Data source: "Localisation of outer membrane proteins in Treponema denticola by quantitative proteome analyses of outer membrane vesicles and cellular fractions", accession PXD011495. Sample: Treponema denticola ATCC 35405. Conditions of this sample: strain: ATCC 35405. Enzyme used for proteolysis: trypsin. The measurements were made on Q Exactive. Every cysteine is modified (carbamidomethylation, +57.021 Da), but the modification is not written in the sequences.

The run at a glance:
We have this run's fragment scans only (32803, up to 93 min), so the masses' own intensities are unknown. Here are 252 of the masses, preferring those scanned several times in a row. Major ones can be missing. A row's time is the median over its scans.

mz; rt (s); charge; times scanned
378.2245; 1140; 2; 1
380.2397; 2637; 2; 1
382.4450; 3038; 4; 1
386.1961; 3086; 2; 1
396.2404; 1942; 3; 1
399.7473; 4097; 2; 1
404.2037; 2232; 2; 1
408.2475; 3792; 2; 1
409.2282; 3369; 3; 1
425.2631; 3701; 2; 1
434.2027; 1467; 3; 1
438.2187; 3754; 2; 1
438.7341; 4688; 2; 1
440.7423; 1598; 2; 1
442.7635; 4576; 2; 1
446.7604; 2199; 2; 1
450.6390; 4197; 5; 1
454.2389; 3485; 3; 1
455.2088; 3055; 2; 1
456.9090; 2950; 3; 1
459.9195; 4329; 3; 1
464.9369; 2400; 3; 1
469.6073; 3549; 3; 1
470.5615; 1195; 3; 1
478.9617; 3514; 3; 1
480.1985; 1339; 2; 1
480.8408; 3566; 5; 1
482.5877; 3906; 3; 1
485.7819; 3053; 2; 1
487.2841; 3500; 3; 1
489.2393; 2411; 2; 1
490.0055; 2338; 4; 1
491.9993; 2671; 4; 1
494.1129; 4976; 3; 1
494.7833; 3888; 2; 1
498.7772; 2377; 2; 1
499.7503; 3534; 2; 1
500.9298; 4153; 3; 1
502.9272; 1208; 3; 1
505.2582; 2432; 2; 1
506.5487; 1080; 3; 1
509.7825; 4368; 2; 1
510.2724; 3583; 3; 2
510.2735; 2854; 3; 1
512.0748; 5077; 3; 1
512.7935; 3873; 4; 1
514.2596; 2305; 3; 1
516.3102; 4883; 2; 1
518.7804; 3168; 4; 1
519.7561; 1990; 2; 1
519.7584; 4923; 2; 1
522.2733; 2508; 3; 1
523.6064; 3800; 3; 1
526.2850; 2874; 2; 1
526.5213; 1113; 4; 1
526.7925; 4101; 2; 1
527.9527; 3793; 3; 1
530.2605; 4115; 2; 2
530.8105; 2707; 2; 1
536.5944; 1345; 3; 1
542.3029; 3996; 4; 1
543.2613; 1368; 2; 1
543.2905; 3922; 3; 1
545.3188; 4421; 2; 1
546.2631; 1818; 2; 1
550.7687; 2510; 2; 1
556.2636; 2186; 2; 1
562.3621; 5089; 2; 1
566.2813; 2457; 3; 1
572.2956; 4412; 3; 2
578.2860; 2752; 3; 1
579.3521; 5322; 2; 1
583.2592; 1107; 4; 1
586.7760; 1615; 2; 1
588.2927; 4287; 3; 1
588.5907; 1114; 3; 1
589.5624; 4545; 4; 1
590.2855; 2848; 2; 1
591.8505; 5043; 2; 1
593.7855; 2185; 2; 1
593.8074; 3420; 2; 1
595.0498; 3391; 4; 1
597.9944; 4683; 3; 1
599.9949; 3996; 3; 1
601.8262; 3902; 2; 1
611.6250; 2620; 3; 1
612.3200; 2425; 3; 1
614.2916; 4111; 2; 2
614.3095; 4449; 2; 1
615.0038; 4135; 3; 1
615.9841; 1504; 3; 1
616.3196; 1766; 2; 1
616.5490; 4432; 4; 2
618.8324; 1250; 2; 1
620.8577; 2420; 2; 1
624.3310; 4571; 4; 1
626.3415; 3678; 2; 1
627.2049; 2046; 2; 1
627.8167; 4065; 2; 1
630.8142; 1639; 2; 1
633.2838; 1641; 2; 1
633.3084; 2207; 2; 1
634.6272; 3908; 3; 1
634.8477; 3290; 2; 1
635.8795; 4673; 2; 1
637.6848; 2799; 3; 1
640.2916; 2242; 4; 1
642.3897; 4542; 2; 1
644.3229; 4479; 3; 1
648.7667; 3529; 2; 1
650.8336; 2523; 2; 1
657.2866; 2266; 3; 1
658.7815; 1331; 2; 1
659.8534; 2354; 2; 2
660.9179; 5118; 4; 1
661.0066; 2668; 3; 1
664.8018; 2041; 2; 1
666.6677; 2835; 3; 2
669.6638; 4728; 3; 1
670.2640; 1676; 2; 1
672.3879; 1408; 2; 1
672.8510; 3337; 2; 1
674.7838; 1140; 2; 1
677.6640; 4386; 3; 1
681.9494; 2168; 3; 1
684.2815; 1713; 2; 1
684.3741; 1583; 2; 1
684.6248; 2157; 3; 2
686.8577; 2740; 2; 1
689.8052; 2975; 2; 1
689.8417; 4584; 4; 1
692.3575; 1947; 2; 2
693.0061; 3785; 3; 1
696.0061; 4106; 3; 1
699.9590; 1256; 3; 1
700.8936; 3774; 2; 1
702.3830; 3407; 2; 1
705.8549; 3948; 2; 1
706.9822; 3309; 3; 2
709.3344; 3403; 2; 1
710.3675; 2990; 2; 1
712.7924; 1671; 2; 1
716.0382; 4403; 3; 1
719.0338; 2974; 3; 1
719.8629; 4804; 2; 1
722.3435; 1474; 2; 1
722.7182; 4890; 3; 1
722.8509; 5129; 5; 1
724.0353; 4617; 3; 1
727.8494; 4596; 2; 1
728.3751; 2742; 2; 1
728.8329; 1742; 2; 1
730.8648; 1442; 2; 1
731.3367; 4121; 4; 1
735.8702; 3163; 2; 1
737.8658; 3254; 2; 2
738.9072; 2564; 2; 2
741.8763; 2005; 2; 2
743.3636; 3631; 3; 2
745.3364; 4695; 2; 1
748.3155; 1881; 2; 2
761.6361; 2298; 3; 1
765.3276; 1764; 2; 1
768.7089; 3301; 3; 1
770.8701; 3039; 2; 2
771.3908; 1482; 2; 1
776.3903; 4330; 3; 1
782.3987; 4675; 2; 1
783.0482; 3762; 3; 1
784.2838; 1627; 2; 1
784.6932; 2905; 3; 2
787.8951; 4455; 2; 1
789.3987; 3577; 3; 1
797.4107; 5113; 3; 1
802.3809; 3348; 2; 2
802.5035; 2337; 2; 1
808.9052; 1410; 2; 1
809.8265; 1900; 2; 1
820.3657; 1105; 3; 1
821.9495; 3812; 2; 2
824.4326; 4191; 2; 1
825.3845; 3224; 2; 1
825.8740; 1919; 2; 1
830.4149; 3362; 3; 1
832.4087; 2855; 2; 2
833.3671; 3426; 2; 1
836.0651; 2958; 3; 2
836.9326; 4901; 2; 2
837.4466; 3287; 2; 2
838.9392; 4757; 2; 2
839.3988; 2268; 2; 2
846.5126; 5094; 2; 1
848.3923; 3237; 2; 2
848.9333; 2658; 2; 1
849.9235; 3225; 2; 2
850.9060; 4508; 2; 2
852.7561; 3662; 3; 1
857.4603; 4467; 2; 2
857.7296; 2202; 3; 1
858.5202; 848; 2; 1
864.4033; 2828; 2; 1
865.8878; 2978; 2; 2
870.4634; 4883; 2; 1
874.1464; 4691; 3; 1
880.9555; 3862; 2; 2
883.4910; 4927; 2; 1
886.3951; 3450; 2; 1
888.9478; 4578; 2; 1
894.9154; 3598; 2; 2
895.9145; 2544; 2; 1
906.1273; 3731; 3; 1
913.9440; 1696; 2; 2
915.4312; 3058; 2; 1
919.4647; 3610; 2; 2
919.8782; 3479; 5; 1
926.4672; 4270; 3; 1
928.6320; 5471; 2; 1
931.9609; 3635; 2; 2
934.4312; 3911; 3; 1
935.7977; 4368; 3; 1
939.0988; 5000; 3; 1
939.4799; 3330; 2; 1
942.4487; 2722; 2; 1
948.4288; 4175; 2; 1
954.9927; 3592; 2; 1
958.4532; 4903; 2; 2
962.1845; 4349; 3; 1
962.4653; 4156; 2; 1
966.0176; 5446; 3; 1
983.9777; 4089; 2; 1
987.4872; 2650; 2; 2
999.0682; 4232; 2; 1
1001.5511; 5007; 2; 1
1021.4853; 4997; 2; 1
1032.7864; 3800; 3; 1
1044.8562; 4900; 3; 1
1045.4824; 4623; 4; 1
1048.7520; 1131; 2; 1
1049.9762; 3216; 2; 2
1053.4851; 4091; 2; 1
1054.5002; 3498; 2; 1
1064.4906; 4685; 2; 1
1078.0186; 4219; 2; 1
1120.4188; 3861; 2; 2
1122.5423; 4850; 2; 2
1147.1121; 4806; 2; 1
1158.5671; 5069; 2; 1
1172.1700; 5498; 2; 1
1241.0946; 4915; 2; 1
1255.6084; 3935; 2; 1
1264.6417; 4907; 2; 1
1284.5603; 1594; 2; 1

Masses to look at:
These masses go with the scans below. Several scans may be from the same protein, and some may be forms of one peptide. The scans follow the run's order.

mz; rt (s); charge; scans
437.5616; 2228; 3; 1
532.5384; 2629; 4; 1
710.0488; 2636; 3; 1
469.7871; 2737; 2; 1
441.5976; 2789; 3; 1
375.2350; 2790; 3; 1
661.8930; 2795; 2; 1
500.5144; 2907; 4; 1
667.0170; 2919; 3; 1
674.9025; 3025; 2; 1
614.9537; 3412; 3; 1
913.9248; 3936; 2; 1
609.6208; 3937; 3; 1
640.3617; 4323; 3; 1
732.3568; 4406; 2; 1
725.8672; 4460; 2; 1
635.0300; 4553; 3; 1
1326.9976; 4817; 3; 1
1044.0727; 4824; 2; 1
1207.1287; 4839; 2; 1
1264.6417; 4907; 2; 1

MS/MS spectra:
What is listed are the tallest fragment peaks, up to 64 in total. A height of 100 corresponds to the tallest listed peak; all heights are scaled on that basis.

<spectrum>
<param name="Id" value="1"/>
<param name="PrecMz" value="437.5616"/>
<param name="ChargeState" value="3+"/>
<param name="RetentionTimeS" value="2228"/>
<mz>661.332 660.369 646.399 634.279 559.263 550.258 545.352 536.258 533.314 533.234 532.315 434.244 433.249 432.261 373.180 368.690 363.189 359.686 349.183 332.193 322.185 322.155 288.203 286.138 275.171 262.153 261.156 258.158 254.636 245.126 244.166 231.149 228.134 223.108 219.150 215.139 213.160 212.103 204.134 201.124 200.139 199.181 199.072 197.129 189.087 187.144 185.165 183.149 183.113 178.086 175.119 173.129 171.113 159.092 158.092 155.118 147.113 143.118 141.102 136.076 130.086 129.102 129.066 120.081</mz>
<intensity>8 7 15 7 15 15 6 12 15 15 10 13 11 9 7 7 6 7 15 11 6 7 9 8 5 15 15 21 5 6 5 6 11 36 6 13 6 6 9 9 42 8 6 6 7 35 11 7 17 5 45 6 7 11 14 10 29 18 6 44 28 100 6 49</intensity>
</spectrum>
Ions assigned:
ion	m/z
imm(F)	120.081
y1-NH3	158.092
y1	175.119
y2-NH3	245.126
y2	262.153
GID internal	286.138
y3	349.183
b4	432.261
y5-NH3	533.234
b5	545.352
y5	550.258
y6-NH3	634.279
b6	660.369
Best match: KVFGIDTNSSSR (confidence 0.99)
Protein: Iron compound ABC transporter, periplasmic iron compound-binding protein, putative (TDE_2234, Q73KI4)

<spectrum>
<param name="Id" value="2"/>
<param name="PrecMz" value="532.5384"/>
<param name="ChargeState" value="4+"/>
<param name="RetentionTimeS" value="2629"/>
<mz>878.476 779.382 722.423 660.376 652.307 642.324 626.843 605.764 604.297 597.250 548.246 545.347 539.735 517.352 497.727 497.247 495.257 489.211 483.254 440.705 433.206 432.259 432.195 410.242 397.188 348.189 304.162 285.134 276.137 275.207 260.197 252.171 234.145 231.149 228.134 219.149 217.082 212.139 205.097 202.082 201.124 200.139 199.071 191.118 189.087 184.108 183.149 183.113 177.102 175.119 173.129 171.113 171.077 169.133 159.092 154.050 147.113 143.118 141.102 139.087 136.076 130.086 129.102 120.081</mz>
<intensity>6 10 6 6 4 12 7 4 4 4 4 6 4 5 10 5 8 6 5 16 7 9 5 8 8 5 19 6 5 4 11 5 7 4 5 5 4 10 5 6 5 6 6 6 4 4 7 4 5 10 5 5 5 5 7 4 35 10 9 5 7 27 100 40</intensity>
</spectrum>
Relative to scan 1, the neutral mass is about 816.46 Da heavier. The peaks in common include that scan's b4, b5 and b6.
Ions assigned:
ion	m/z
imm(F)	120.081
y1-H2O	129.102
y1-NH3	130.086
y1	147.113
y2	260.197
b4	432.259
FGID internal	433.206
a5	517.352
b5	545.347
y11^2	626.843
b6	660.376
Best match: KVFGIDTNSSSRPNHNIIK (confidence 0.90)
Protein: Iron compound ABC transporter, periplasmic iron compound-binding protein, putative (TDE_2234, Q73KI4)

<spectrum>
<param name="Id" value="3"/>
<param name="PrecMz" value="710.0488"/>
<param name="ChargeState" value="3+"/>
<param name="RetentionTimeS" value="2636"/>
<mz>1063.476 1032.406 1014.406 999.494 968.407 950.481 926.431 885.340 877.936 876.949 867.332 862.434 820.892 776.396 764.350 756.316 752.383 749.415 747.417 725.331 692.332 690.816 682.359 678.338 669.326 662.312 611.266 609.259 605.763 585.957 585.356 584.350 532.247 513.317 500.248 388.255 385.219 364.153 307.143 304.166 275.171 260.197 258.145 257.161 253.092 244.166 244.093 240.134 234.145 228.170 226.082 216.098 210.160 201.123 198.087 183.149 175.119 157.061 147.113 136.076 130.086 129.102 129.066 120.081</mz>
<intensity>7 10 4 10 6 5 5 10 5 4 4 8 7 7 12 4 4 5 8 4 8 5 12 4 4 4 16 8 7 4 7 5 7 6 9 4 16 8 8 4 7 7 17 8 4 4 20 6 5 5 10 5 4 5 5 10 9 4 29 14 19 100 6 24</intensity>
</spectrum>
Ions assigned:
ion	m/z
imm(F)	120.081
y1-H2O	129.102
y1-NH3	130.086
y1	147.113
b2-H2O	210.160
b2	228.170
y4^2	244.166
y2	260.197
b14^2	752.383
y16^2	876.949
b16^2	877.936
y17^2	950.481
Best match: KVFGIDTNSSSRPNHNIIK selected as M+1 (confidence 0.90)
Protein: Iron compound ABC transporter, periplasmic iron compound-binding protein, putative (TDE_2234, Q73KI4)

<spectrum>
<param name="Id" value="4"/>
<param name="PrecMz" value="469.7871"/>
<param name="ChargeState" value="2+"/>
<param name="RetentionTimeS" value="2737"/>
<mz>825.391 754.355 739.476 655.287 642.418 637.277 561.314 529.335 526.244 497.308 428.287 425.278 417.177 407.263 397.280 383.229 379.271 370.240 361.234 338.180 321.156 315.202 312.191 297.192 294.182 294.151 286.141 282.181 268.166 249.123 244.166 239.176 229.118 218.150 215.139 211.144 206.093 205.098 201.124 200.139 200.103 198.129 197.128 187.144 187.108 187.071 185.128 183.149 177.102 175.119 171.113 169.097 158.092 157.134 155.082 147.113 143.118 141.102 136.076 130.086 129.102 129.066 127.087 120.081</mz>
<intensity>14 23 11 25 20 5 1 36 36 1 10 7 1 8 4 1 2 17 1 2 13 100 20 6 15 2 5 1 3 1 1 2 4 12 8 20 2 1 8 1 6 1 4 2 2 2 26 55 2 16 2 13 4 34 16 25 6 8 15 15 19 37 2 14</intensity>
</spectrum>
Ions assigned:
ion	m/z
b2	129.066
y1-H2O	129.102
y1-NH3	130.086
y1	147.113
b3	200.103
y2-H2O	200.139
y2-NH3	201.124
y2	218.150
API internal	282.181
PIT-H2O internal	294.182
y3-H2O	297.192
PIT internal	312.191
y3	315.202
y7-H2O^2	361.234
y7^2	370.240
APIT internal	383.229
PITL internal	425.278
y4	428.287
y5	529.335
y6	642.418
y7	739.476
Best match: AGAPITLPAK (confidence 0.99)
Protein: Iron compound ABC transporter, periplasmic iron compound-binding protein, putative (TDE_2234, Q73KI4)
Another precursor seems to contribute: LAVEGMYR, 2+, precursor 469.74. Ions: y1 175.119, b2 185.128, y2 338.180, y4 526.244, y5 655.287, y6 754.355, y7 825.391

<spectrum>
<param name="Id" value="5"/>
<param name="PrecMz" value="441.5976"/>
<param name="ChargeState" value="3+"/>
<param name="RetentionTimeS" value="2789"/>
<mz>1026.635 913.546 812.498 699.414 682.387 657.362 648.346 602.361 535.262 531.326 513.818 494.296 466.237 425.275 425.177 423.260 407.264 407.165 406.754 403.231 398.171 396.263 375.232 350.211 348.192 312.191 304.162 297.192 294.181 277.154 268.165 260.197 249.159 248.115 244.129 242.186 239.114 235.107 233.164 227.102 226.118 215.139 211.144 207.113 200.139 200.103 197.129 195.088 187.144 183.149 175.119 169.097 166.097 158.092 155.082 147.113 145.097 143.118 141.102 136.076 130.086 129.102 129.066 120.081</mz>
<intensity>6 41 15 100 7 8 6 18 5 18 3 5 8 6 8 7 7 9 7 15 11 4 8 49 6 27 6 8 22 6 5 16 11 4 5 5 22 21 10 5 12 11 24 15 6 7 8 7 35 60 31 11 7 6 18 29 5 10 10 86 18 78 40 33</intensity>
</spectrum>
Relative to scan 4, this peptide measures about 384.21 Da heavier. The peaks in common include that scan's b2 and b3. Shifted by that mass: that scan's y1 to 531.326 (y4 here), y2 to 602.361 (y5 here), y3 to 699.414 (y6 here), y4 to 812.498 (y7 here), y5 to 913.546 (y8 here).
Ions assigned:
ion	m/z
b2	129.066
y1-NH3	158.092
y1	175.119
b3	200.103
GAP internal	226.118
PIT-H2O internal	294.181
PAK internal	297.192
y2	304.162
PIT internal	312.191
y6^2	350.211
y10^3	375.232
PAKV internal	396.263
y3	403.231
y7^2	406.754
PITL internal	425.275
y9^2	513.818
y4	531.326
y5	602.361
y6-NH3	682.387
y6	699.414
y7	812.498
y8	913.546
y9	1026.635
Best match: AGAPITLPAKVER (confidence 0.99)
Protein: Iron compound ABC transporter, periplasmic iron compound-binding protein, putative (TDE_2234, Q73KI4)
Another precursor seems to contribute: HTADKLYAYLK, 3+, precursor 441.58. Ions: y1 147.113, b2 239.114, y2 260.197, y3 423.260, b4 425.177, y4 494.296, y5 657.362

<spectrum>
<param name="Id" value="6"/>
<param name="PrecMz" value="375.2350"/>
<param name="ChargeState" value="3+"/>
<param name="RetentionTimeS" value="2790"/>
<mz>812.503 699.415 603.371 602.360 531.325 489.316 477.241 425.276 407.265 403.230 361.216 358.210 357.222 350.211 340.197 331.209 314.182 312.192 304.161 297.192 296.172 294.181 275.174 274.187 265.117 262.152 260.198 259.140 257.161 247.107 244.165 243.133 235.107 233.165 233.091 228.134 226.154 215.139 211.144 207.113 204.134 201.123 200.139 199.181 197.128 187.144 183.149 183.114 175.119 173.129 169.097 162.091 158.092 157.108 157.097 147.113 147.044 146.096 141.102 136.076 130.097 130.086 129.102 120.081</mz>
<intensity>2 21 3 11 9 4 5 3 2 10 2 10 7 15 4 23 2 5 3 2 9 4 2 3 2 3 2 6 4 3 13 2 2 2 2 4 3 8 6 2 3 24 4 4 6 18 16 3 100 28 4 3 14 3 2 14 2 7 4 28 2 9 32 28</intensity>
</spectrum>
Against scan 5, the neutral mass is about 199.09 Da lighter. Shared peaks include scan 5's y1, y2, y3, y4, y5, y6, y6^2 and y7.
Ions assigned:
ion	m/z
y1-H2O	157.108
y1-NH3	158.092
y1	175.119
a2	183.149
b2	211.144
y4-H2O^2	257.161
b3-H2O	294.181
PAK internal	297.192
y2	304.161
b3	312.192
y6^2	350.211
y3	403.230
b4-H2O	407.265
b4	425.276
y4	531.325
y5	602.360
y6	699.415
y7	812.503
Best match: PITLPAKVER (confidence 0.90)
Protein: Iron compound ABC transporter, periplasmic iron compound-binding protein, putative (TDE_2234, Q73KI4)

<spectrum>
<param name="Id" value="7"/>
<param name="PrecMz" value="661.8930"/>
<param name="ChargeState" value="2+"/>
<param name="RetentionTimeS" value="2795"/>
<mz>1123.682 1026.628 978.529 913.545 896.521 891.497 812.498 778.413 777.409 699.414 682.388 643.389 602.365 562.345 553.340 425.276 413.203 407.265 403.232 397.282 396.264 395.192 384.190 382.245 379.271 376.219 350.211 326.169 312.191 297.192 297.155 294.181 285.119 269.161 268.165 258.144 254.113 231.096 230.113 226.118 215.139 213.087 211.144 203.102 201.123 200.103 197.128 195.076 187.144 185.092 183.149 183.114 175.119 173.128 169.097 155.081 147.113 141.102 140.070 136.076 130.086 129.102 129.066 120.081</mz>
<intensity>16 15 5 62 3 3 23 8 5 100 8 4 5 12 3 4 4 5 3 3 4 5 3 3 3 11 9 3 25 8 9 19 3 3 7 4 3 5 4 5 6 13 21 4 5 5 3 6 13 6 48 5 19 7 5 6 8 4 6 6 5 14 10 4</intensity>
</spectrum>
The same neutral mass as scan 5, at another charge and at about the same time. Recurring here: scan 5's y1, y3, y5, y6, y6^2, y7, y8 and y9.
Ions assigned:
ion	m/z
b2	129.066
AP-CO internal	141.102
AP internal	169.097
y1	175.119
PI-CO internal	183.149
IT-CO internal	187.144
IT-H2O internal	197.128
b3	200.103
PI internal	211.144
IT internal	215.139
GAP internal	226.118
a4	269.161
PIT-H2O internal	294.181
b4	297.155
PAK internal	297.192
PIT internal	312.191
y6^2	350.211
y3	403.232
PITL internal	425.276
y10-H2O^2	553.340
y10^2	562.345
y5	602.365
y6-NH3	682.388
y6	699.414
y7	812.498
y8-NH3	896.521
y8	913.545
y9	1026.628
y10	1123.682
Best match: AGAPITLPAKVER (confidence 0.99)
Protein: Iron compound ABC transporter, periplasmic iron compound-binding protein, putative (TDE_2234, Q73KI4)

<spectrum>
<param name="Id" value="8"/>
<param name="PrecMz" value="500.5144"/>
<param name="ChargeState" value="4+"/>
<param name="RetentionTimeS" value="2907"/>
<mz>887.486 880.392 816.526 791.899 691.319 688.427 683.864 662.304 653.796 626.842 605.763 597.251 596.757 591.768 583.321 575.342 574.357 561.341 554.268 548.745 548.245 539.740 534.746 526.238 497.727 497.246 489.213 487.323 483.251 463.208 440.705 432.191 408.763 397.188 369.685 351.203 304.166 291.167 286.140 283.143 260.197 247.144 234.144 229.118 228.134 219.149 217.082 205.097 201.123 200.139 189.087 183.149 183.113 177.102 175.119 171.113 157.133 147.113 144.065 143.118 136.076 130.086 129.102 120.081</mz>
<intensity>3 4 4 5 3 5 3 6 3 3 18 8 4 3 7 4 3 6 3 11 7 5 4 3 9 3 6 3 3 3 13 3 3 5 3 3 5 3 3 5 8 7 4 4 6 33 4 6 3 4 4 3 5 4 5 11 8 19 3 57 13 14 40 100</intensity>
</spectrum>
Compared with scan 2, this peptide measures about 128.10 Da lighter. Recurring here: that scan's y1, y2 and y11^2. Shifted by that mass: that scan's b4 to 304.166 (b3 here).
Ions assigned:
ion	m/z
imm(F)	120.081
y1-H2O	129.102
y1-NH3	130.086
y1	147.113
a2	219.149
b2	247.144
y2	260.197
GID internal	286.140
b3	304.166
PNHN internal	463.208
y4	487.323
y10^2	583.321
y11^2	626.842
y12^2	683.864
y14^2	791.899
Best match: VFGIDTNSSSRPNHNIIK (confidence 0.99)
Protein: Iron compound ABC transporter, periplasmic iron compound-binding protein, putative (TDE_2234, Q73KI4)

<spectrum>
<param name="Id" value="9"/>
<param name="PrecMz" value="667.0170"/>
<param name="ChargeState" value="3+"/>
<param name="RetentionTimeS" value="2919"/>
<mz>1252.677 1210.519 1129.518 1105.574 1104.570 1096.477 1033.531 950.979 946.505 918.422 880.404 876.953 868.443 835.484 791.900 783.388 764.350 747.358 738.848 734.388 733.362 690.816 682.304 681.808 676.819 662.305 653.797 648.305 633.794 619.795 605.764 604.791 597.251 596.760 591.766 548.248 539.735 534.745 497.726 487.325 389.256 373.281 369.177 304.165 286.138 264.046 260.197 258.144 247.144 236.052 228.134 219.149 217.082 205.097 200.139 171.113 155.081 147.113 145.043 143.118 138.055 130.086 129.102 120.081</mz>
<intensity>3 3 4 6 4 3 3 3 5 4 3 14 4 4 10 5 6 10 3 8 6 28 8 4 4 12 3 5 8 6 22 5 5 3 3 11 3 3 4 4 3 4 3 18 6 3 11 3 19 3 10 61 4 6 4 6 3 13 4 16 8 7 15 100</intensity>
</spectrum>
Same neutral mass as scan 8, at another charge and at about the same time. The peaks in common include scan 8's b2, b3, y1, y2, y4 and y14^2.
Ions assigned:
ion	m/z
imm(F)	120.081
y1-H2O	129.102
y1-NH3	130.086
GI-CO internal	143.118
y1	147.113
GI internal	171.113
NI-CO internal	200.139
FG internal	205.097
DT internal	217.082
a2	219.149
NI internal	228.134
b2	247.144
y2	260.197
GID internal	286.138
b3	304.165
y3	373.281
y4	487.325
y13^2	734.388
y14-NH3^2	783.388
y14^2	791.900
y7	835.484
y16-NH3^2	868.443
y16^2	876.953
y11	1252.677
Best match: VFGIDTNSSSRPNHNIIK (confidence 0.99)
Protein: Iron compound ABC transporter, periplasmic iron compound-binding protein, putative (TDE_2234, Q73KI4)

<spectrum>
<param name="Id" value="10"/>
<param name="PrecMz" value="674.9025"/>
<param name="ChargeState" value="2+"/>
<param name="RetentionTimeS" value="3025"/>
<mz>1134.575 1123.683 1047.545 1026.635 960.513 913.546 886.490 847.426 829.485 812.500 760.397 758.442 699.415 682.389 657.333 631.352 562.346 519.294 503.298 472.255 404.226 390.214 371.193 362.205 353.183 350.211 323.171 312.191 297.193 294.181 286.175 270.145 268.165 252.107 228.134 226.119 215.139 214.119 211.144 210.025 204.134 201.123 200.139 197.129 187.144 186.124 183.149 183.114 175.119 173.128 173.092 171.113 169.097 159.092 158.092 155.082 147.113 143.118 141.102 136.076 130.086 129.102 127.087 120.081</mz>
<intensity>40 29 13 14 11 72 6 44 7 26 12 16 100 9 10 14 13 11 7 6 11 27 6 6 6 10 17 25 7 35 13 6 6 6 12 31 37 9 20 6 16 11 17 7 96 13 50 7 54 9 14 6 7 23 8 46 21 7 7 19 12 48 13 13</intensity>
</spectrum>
Against scan 7, the neutral mass is about 26.02 Da heavier. Shared peaks include scan 7's y1, y6, y6^2, y7, y8, y9, y10 and y10^2. Moved by the same mass: scan 7's b2 to 155.082, b3 to 226.119, b4 to 323.171.
Ions assigned:
ion	m/z
a2	127.087
b2	155.082
y1-NH3	158.092
y1	175.119
b3	226.119
PIT-H2O internal	294.181
PAK internal	297.193
PIT internal	312.191
b4	323.171
y6^2	350.211
b6-H2O	519.294
y10^2	562.346
y6-NH3	682.389
y6	699.415
y7	812.500
y8	913.546
y9	1026.635
y10	1123.683
Best match: (+26)-AGAPITLPAKVER (confidence 0.70)
Protein: Iron compound ABC transporter, periplasmic iron compound-binding protein, putative (TDE_2234, Q73KI4), if the peptide is right

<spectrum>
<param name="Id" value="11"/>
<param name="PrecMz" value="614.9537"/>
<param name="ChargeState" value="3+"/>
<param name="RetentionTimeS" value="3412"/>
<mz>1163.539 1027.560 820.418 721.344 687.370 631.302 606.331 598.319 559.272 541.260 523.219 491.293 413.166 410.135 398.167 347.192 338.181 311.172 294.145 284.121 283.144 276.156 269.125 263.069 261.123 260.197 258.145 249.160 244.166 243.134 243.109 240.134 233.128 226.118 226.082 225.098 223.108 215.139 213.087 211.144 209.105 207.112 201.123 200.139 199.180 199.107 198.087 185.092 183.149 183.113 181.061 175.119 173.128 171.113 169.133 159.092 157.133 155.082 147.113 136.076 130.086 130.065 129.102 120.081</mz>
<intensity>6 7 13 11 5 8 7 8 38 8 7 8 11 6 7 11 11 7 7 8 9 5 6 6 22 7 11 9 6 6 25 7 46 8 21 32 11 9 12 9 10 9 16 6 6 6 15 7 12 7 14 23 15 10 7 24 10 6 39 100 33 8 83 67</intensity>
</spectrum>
Ions assigned:
ion	m/z
imm(F)	120.081
y1-H2O	129.102
y1-NH3	130.086
imm(Y)	136.076
y1	147.113
IP-CO internal	183.149
PD-CO internal	185.092
IP internal	211.144
PD internal	213.087
b2-H2O	225.098
b2-NH3	226.082
PY-CO internal	233.128
b2	243.109
y2-H2O	258.145
PY internal	261.123
DM(ox) internal	263.069
y2	276.156
b3-H2O	338.181
y3	347.192
FDM(ox) internal	410.135
PDAE internal	413.166
PYFD internal	523.219
y5-H2O	541.260
y5	559.272
y6	687.370
y10-CH4SO	1163.539
Best match: QNIPYFDM(ox)MKPDAEK (confidence 0.50); or QNIPYFDMM(ox)KPDAEK (confidence 0.40)
The site of the modification is ambiguous.
Protein: Iron compound ABC transporter, periplasmic iron compound-binding protein, putative (TDE_2234, Q73KI4)

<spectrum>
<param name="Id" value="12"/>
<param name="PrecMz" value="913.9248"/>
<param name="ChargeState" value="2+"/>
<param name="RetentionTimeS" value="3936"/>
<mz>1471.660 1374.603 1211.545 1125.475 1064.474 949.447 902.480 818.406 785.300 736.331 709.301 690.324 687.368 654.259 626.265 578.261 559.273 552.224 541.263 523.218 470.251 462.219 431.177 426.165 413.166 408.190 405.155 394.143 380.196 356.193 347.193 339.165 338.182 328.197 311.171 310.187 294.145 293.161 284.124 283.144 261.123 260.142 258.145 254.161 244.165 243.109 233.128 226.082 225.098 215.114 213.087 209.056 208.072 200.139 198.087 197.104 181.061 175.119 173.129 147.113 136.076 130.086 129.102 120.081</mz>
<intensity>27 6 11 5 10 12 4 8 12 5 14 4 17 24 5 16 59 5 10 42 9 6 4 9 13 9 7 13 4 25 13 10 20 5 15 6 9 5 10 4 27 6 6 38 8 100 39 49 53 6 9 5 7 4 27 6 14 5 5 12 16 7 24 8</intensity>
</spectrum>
Ions assigned:
ion	m/z
imm(F)	120.081
y1-H2O	129.102
y1-NH3	130.086
imm(Y)	136.076
y1	147.113
PD internal	213.087
a2	215.114
b2-H2O	225.098
b2-NH3	226.082
PY-CO internal	233.128
b2	243.109
y2-H2O	258.145
MK internal	260.142
PY internal	261.123
PDA internal	284.124
a3	328.197
b3-H2O	338.182
b3-NH3	339.165
y3	347.193
b3	356.193
FDM internal	394.143
PYF internal	408.190
PDAE internal	413.166
YFD internal	426.165
y4	462.219
PYFD internal	523.218
y5-H2O	541.263
y5	559.273
PYFDM internal	654.259
y6	687.368
y12^2	736.331
PYFDMM internal	785.300
y7	818.406
y8	949.447
y9	1064.474
y10	1211.545
y11	1374.603
y12	1471.660
Best match: QNIPYFDMMKPDAEK (confidence 0.99)
Protein: Iron compound ABC transporter, periplasmic iron compound-binding protein, putative (TDE_2234, Q73KI4)

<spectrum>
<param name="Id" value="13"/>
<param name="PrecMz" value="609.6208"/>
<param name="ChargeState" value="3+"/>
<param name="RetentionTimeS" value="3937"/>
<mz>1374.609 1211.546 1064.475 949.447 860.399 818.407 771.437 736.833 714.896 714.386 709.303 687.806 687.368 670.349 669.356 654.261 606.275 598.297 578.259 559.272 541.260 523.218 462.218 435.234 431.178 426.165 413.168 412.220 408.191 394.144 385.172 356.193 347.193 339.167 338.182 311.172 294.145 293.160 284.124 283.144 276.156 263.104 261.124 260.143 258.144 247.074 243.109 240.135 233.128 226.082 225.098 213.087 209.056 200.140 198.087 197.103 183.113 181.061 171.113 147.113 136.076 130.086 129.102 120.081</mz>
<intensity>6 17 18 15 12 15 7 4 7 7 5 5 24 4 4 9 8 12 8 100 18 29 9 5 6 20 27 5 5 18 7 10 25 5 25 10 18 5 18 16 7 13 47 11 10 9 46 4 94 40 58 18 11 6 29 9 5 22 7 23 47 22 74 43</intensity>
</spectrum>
Same neutral mass as scan 12, in a different charge state and at about the same time. Shared peaks include scan 12's y4, y5, y6, y7, y8, y9, y10 and y11.
Ions assigned:
ion	m/z
imm(F)	120.081
y1-H2O	129.102
y1-NH3	130.086
imm(Y)	136.076
y1	147.113
PD internal	213.087
b2-H2O	225.098
b2-NH3	226.082
PY-CO internal	233.128
b2	243.109
DM internal	247.074
y2-H2O	258.144
MK internal	260.143
PY internal	261.124
FD internal	263.104
y2	276.156
PDA internal	284.124
b3-H2O	338.182
b3-NH3	339.167
y3	347.193
b3	356.193
FDM internal	394.144
PYF internal	408.191
KPDA internal	412.220
PDAE internal	413.168
YFD internal	426.165
b4-H2O	435.234
y4	462.218
PYFD internal	523.218
y5-H2O	541.260
y5	559.272
b5-H2O	598.297
y10^2	606.275
PYFDM internal	654.261
y6-H2O	669.356
y6	687.368
y11^2	687.806
y7	818.407
b7-H2O	860.399
y8	949.447
y9	1064.475
y10	1211.546
y11	1374.609
Best match: QNIPYFDMMKPDAEK (confidence 0.99)
Protein: Iron compound ABC transporter, periplasmic iron compound-binding protein, putative (TDE_2234, Q73KI4)

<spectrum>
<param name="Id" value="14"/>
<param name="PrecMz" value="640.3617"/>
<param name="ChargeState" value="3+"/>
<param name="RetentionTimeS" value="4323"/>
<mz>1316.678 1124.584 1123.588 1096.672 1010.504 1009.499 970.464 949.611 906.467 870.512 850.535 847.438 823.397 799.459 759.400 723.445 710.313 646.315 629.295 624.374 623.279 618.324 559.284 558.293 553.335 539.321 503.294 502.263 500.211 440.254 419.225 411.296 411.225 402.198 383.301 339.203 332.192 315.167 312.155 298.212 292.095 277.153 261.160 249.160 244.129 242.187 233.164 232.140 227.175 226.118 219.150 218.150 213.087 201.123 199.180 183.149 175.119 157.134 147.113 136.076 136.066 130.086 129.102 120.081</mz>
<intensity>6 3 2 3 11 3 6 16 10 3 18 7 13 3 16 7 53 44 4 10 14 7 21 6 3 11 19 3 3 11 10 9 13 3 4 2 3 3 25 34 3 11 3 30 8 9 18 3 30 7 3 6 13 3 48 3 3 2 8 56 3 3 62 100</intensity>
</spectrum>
Ions assigned:
ion	m/z
imm(F)	120.081
y1-H2O	129.102
y1-NH3	130.086
y1	147.113
a2	199.180
y2-NH3	201.123
PD internal	213.087
y2	218.150
b2	227.175
FI-CO internal	233.164
LK internal	242.187
FI internal	261.160
SGM(ox) internal	292.095
b3	298.212
PDV internal	312.155
y3-NH3	315.167
y3	332.192
a4	383.301
y4-NH3	402.198
PDVV internal	411.225
b4	411.296
y4	419.225
y5-CH4SO	502.263
PDVVF internal	558.293
y6-CH4SO	559.284
y6	623.279
y7-CH4SO	646.315
y7	710.313
y8-CH4SO	759.400
y8	823.397
b8	850.535
y9-CH4SO	906.467
b9	949.611
y9	970.464
b10	1096.672
y13-CH4SO	1316.678
Best match: LIALKPDVVFISGM(ox)SNAK (confidence 0.99)
Protein: Iron compound ABC transporter, periplasmic iron compound-binding protein, putative (TDE_2234, Q73KI4)

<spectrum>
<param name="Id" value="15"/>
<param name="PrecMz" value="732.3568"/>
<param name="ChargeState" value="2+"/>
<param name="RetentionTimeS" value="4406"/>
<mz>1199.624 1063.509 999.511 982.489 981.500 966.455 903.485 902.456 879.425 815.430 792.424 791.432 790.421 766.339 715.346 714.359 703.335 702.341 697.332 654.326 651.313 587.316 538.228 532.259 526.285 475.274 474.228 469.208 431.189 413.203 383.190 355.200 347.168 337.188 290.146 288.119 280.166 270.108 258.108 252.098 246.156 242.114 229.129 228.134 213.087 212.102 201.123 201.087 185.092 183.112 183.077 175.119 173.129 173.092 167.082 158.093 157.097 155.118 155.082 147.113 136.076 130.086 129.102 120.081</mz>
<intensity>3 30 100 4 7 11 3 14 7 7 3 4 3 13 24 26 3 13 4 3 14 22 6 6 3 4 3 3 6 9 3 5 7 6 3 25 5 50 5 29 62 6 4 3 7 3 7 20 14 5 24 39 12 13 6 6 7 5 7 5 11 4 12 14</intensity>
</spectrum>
Ions assigned:
ion	m/z
y1-NH3	158.093
a2	173.092
y1	175.119
b2-H2O	183.077
b2	201.087
b3-H2O	270.108
b3	288.119
y2	290.146
b4-H2O	383.190
PSID internal	413.203
y4-CH4SO	474.228
PSIDL internal	526.285
y9^2	532.259
y4	538.228
y5-CH4SO	587.316
y5	651.313
y6-CH4SO	702.341
y6	766.339
y7-CH4SO	815.430
y7	879.425
y8-CH4SO	902.456
y8	966.455
y9-CH4SO	999.511
y9	1063.509
y11-CH4SO	1199.624
Best match: EASLPSIDLTM(ox)DR (confidence 0.99)
Protein: Iron compound ABC transporter, periplasmic iron compound-binding protein, putative (TDE_2234, Q73KI4)

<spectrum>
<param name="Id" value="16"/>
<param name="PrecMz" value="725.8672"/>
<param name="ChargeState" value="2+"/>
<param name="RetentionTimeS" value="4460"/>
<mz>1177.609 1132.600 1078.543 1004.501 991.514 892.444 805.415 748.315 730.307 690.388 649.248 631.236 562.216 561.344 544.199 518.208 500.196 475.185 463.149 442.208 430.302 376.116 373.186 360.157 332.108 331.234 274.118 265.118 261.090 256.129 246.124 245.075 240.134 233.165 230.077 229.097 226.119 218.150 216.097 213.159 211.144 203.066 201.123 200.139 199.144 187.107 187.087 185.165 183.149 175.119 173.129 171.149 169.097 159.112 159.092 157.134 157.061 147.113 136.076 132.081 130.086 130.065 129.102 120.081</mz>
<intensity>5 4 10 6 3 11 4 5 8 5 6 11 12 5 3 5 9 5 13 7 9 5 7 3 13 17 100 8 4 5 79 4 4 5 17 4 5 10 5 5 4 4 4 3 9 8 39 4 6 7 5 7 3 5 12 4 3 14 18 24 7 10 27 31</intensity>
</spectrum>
Ions assigned:
ion	m/z
y1-H2O	129.102
y1-NH3	130.086
y1	147.113
imm(W)	159.092
VS-CO internal	159.112
VS-H2O internal	169.097
VL-CO internal	185.165
VS internal	187.107
y2-H2O	200.139
y2-NH3	201.123
SD internal	203.066
VL internal	213.159
y2	218.150
DE internal	245.075
a2	246.124
EM internal	261.090
b2	274.118
y3	331.234
SDE internal	332.108
EMV internal	360.157
b3	373.186
DEM internal	376.116
y4	430.302
b4-H2O	442.208
SDEM internal	463.149
DEMV internal	475.185
y5	561.344
y6	690.388
y7	805.415
y8	892.444
y9	991.514
y10	1078.543
y11	1177.609
Best match: SWVSVSDEMVLAK (confidence 0.99)
Protein: Iron compound ABC transporter, periplasmic iron compound-binding protein, putative (TDE_2234, Q73KI4)

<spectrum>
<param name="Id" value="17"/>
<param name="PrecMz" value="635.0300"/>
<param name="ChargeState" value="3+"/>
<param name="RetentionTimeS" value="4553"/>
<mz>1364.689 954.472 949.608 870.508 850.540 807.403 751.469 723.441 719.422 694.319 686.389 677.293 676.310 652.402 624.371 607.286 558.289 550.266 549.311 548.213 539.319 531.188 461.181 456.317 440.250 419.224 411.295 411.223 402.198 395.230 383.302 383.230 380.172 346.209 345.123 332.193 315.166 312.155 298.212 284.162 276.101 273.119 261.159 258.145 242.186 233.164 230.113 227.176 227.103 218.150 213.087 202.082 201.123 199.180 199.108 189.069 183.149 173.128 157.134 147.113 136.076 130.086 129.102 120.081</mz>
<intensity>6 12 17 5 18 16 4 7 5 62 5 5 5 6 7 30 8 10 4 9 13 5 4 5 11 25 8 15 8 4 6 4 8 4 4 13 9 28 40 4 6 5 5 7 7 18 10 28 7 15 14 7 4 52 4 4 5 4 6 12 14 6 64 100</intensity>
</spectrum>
Compared with scan 14, the neutral mass is about 16.00 Da lighter. Shared peaks include that scan's b3, b4, b8, b9, y1, y2, y3 and y4. Moved by the same mass: that scan's y6 to 607.286, y7 to 694.319, y8 to 807.403, y9 to 954.472.
Ions assigned:
ion	m/z
imm(F)	120.081
y1-H2O	129.102
y1-NH3	130.086
y1	147.113
GM internal	189.069
a2	199.180
y2-NH3	201.123
SN internal	202.082
PD internal	213.087
y2	218.150
b2	227.176
FI-CO internal	233.164
LK internal	242.186
ISG internal	258.145
FI internal	261.159
SNA internal	273.119
SGM internal	276.101
b3	298.212
PDV internal	312.155
y3-NH3	315.166
y3	332.193
a4	383.302
y4-NH3	402.198
PDVV internal	411.223
b4	411.295
y4	419.224
KPDV internal	440.250
y5	550.266
PDVVF internal	558.289
y6	607.286
y7-H2O	676.310
y7-NH3	677.293
y7	694.319
b7	751.469
y8	807.403
b8	850.540
b9	949.608
y9	954.472
y13	1364.689
Best match: LIALKPDVVFISGMSNAK (confidence 0.99)
Protein: Iron compound ABC transporter, periplasmic iron compound-binding protein, putative (TDE_2234, Q73KI4)

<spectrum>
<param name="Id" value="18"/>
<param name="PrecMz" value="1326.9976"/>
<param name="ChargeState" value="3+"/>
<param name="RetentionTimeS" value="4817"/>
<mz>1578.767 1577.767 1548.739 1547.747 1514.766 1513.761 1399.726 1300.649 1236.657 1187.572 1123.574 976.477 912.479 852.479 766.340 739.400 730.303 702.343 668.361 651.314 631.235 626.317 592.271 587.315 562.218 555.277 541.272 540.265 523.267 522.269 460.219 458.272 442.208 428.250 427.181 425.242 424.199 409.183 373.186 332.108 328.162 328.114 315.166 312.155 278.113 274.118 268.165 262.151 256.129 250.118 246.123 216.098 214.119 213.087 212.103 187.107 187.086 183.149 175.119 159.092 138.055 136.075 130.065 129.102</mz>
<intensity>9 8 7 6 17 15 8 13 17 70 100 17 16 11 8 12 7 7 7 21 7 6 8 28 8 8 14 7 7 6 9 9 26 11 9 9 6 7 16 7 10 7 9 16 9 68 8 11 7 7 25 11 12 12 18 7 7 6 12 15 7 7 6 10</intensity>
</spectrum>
Ions assigned:
ion	m/z
imm(Y)	136.075
imm(W)	159.092
y1	175.119
VS internal	187.107
PN internal	212.103
DP internal	213.087
NV internal	214.119
TN internal	216.098
a2	246.123
NY-CO internal	250.118
y2	262.151
b2	274.118
NY internal	278.113
PDV internal	312.155
AKD internal	315.166
DPD internal	328.114
NVN internal	328.162
SDE internal	332.108
b3	373.186
y3	409.183
PDVI internal	425.242
DPDV internal	427.181
LAKD internal	428.250
b4-H2O	442.208
y4-CH4SO	458.272
b4	460.219
y4	522.269
b5-H2O	541.272
y5-CH4SO	587.315
y5	651.314
y6-CH4SO	702.343
y6	766.340
y8-CH4SO	912.479
y8	976.477
y10-CH4SO	1123.574
y10	1187.572
y11-CH4SO	1236.657
y11	1300.649
y12-CH4SO	1399.726
y13-CH4SO	1513.761
y13-CH4SO iso1	1514.766
b14	1547.747
b14 iso1	1548.739
y13	1577.767
y13 iso1	1578.767
Best match: SWVSVSDEMVLAKDPDVILTNVNYIPNPIDEIM(ox)SR selected as M+3 (confidence 0.85); or SWVSVSDEMVLAKDPDVILTN(deam)VNYIPNPIDEIM(ox)SR selected as M+2 (confidence 0.05)
Either deamidation, or the instrument picked a heavier isotope.
Protein: Iron compound ABC transporter, periplasmic iron compound-binding protein, putative (TDE_2234, Q73KI4)

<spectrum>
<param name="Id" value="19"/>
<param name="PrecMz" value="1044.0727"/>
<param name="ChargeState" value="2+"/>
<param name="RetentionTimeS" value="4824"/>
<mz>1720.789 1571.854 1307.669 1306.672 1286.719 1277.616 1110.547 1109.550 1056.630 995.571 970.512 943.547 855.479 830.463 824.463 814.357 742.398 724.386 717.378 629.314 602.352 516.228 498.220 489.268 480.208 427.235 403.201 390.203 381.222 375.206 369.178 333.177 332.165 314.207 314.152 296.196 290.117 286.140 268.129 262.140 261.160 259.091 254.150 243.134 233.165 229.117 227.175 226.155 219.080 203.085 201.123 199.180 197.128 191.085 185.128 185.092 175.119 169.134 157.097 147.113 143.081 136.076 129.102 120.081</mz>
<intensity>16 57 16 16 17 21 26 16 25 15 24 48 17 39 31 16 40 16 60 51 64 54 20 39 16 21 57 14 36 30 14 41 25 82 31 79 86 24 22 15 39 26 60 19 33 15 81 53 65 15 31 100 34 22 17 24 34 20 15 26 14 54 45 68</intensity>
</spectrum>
Ions assigned:
ion	m/z
y1-H2O	129.102
y1	147.113
a2	199.180
b2	227.175
y2	262.140
PST-H2O internal	268.129
PST internal	286.140
SMA internal	290.117
b3-H2O	296.196
ISM-H2O internal	314.152
b3	314.207
ISM internal	332.165
y3	333.177
ISMA internal	403.201
b4-H2O	427.235
y5	489.268
PSTTE internal	516.228
y6	602.352
PSTTEI internal	629.314
y7	717.378
y8	830.463
y9	943.547
y10	1056.630
y12	1286.719
y15	1571.854
Best match: IISMAPSTTEILIDLGVADK (confidence 0.99)
Protein: Iron compound ABC transporter, periplasmic iron compound-binding protein, putative (TDE_2234, Q73KI4)

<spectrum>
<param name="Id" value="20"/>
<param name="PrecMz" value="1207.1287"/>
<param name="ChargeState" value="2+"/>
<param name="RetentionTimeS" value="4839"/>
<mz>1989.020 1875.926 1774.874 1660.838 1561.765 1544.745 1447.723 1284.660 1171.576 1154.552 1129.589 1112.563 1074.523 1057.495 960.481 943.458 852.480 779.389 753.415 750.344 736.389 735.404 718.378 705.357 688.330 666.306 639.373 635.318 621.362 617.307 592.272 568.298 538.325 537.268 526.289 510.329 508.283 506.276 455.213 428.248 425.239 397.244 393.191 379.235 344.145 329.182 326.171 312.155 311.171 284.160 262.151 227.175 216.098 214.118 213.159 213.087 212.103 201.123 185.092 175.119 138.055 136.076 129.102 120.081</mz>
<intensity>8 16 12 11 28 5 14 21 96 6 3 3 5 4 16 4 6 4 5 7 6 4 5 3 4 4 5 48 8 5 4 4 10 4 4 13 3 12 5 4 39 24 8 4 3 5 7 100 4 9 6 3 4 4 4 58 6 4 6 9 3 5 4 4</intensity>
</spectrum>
Ions assigned:
ion	m/z
imm(Y)	136.076
y1	175.119
a2	185.092
PN internal	212.103
b2	213.087
VI internal	213.159
NV internal	214.118
TN internal	216.098
IL internal	227.175
y2	262.151
a3	284.160
LTN-H2O internal	311.171
b3	312.155
PID internal	326.171
LTN internal	329.182
y3	393.191
a4	397.244
b4	425.239
LTNV internal	428.248
PIDE internal	455.213
y4	506.276
a5	510.329
PNPID internal	537.268
b5	538.325
PIDEI internal	568.298
y5-H2O	617.307
b6-H2O	621.362
y5	635.318
b6	639.373
PNPIDE internal	666.306
b7-H2O	735.404
b7-NH3	736.389
y6	750.344
b7	753.415
b8	852.480
y8-NH3	943.458
y8	960.481
y9-NH3	1057.495
y9	1074.523
b10-NH3	1112.563
b10	1129.589
y10-NH3	1154.552
y10	1171.576
y11	1284.660
y12	1447.723
y13-NH3	1544.745
y13	1561.765
y14	1660.838
y15	1774.874
y16	1875.926
y17	1989.020
Best match: PDVILTNVNYIPNPIDEIMSR (confidence 0.99)
Protein: Iron compound ABC transporter, periplasmic iron compound-binding protein, putative (TDE_2234, Q73KI4)

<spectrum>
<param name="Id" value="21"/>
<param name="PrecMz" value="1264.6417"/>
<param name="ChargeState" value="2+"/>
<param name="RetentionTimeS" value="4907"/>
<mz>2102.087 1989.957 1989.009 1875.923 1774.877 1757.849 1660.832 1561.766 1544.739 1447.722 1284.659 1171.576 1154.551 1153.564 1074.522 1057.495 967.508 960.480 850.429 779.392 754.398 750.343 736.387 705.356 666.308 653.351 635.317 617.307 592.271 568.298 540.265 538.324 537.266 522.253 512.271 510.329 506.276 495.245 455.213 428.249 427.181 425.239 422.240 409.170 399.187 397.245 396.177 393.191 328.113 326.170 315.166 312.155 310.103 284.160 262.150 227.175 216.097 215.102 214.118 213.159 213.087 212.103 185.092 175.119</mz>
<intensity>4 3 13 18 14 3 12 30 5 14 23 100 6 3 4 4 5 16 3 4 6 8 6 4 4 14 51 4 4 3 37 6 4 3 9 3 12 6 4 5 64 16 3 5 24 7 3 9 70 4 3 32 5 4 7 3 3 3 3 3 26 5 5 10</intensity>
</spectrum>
Relative to scan 20, this peptide measures about 115.03 Da heavier. The peaks in common include that scan's y10, y11, y12, y13, y14, y15, y16 and y17. Shifted by that mass: that scan's b2 to 328.113 (b3 here), b3 to 427.181 (b4 here), b4 to 540.265 (b5 here), b5 to 653.351 (b6 here), b6 to 754.398 (b7 here).
Ions assigned:
ion	m/z
y1	175.119
a2	185.092
PN internal	212.103
b2	213.087
VI internal	213.159
NV internal	214.118
DV internal	215.102
TN internal	216.097
IL internal	227.175
y2	262.150
b3-H2O	310.103
PDV internal	312.155
TNV internal	315.166
PID internal	326.170
b3	328.113
y3	393.191
a4	399.187
b4-H2O	409.170
IPNP internal	422.240
PDVI internal	425.239
b4	427.181
LTNV internal	428.249
PIDE internal	455.213
y4	506.276
a5	512.271
b5-H2O	522.253
PNPID internal	537.266
PDVIL internal	538.324
b5	540.265
PIDEI internal	568.298
y5-H2O	617.307
y5	635.317
b6	653.351
PNPIDE internal	666.308
b7-H2O	736.387
y6	750.343
b7	754.398
b8-H2O	850.429
y8	960.480
b9	967.508
y9-NH3	1057.495
y9	1074.522
y10-H2O	1153.564
y10-NH3	1154.551
y10	1171.576
y11	1284.659
y12	1447.722
y13-NH3	1544.739
y13	1561.766
y14	1660.832
y15-NH3	1757.849
y15	1774.877
y16	1875.923
y17	1989.009
y18	2102.087
Best match: DPDVILTNVNYIPNPIDEIMSR (confidence 0.99)
Protein: Iron compound ABC transporter, periplasmic iron compound-binding protein, putative (TDE_2234, Q73KI4)

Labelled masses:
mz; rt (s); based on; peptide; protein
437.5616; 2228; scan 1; KVFGIDTNSSSR; Iron compound ABC transporter, periplasmic iron compound-binding protein, putative (Q73KI4)
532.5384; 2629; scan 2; KVFGIDTNSSSRPNHNIIK; Iron compound ABC transporter, periplasmic iron compound-binding protein, putative (Q73KI4)
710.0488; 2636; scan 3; KVFGIDTNSSSRPNHNIIK selected as M+1; Iron compound ABC transporter, periplasmic iron compound-binding protein, putative (Q73KI4)
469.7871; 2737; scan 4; AGAPITLPAK; Iron compound ABC transporter, periplasmic iron compound-binding protein, putative (Q73KI4)
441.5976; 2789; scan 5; AGAPITLPAKVER; Iron compound ABC transporter, periplasmic iron compound-binding protein, putative (Q73KI4)
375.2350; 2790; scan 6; PITLPAKVER; Iron compound ABC transporter, periplasmic iron compound-binding protein, putative (Q73KI4)
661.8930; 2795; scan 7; AGAPITLPAKVER; Iron compound ABC transporter, periplasmic iron compound-binding protein, putative (Q73KI4)
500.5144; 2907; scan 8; VFGIDTNSSSRPNHNIIK; Iron compound ABC transporter, periplasmic iron compound-binding protein, putative (Q73KI4)
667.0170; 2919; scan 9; VFGIDTNSSSRPNHNIIK; Iron compound ABC transporter, periplasmic iron compound-binding protein, putative (Q73KI4)
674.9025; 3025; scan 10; (+26)-AGAPITLPAKVER (uncertain); Iron compound ABC transporter, periplasmic iron compound-binding protein, putative (Q73KI4), if the peptide is right
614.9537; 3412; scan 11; QNIPYFDM(ox)MKPDAEK (site uncertain); Iron compound ABC transporter, periplasmic iron compound-binding protein, putative (Q73KI4)
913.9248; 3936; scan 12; QNIPYFDMMKPDAEK; Iron compound ABC transporter, periplasmic iron compound-binding protein, putative (Q73KI4)
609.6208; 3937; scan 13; QNIPYFDMMKPDAEK; Iron compound ABC transporter, periplasmic iron compound-binding protein, putative (Q73KI4)
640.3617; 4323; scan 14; LIALKPDVVFISGM(ox)SNAK; Iron compound ABC transporter, periplasmic iron compound-binding protein, putative (Q73KI4)
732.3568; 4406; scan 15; EASLPSIDLTM(ox)DR; Iron compound ABC transporter, periplasmic iron compound-binding protein, putative (Q73KI4)
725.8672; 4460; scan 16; SWVSVSDEMVLAK; Iron compound ABC transporter, periplasmic iron compound-binding protein, putative (Q73KI4)
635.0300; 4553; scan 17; LIALKPDVVFISGMSNAK; Iron compound ABC transporter, periplasmic iron compound-binding protein, putative (Q73KI4)
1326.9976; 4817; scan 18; SWVSVSDEMVLAKDPDVILTNVNYIPNPIDEIM(ox)SR selected as M+3; Iron compound ABC transporter, periplasmic iron compound-binding protein, putative (Q73KI4)
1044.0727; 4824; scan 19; IISMAPSTTEILIDLGVADK; Iron compound ABC transporter, periplasmic iron compound-binding protein, putative (Q73KI4)
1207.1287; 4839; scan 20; PDVILTNVNYIPNPIDEIMSR; Iron compound ABC transporter, periplasmic iron compound-binding protein, putative (Q73KI4)
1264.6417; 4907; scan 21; DPDVILTNVNYIPNPIDEIMSR; Iron compound ABC transporter, periplasmic iron compound-binding protein, putative (Q73KI4)

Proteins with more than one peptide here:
- Scans 1, 2, 3, 4, 5, 6, 7, 8, 9, 11, 12, 13, 14, 15, 16, 17, 18, 19, 20 and 21: 14 peptides of Iron compound ABC transporter, periplasmic iron compound-binding protein, putative (TDE_2234, Q73KI4). These scans cover residues 28-73, 89-121, 231-265 and 278-296 of its 311 residues. Scan 10 may belong here too.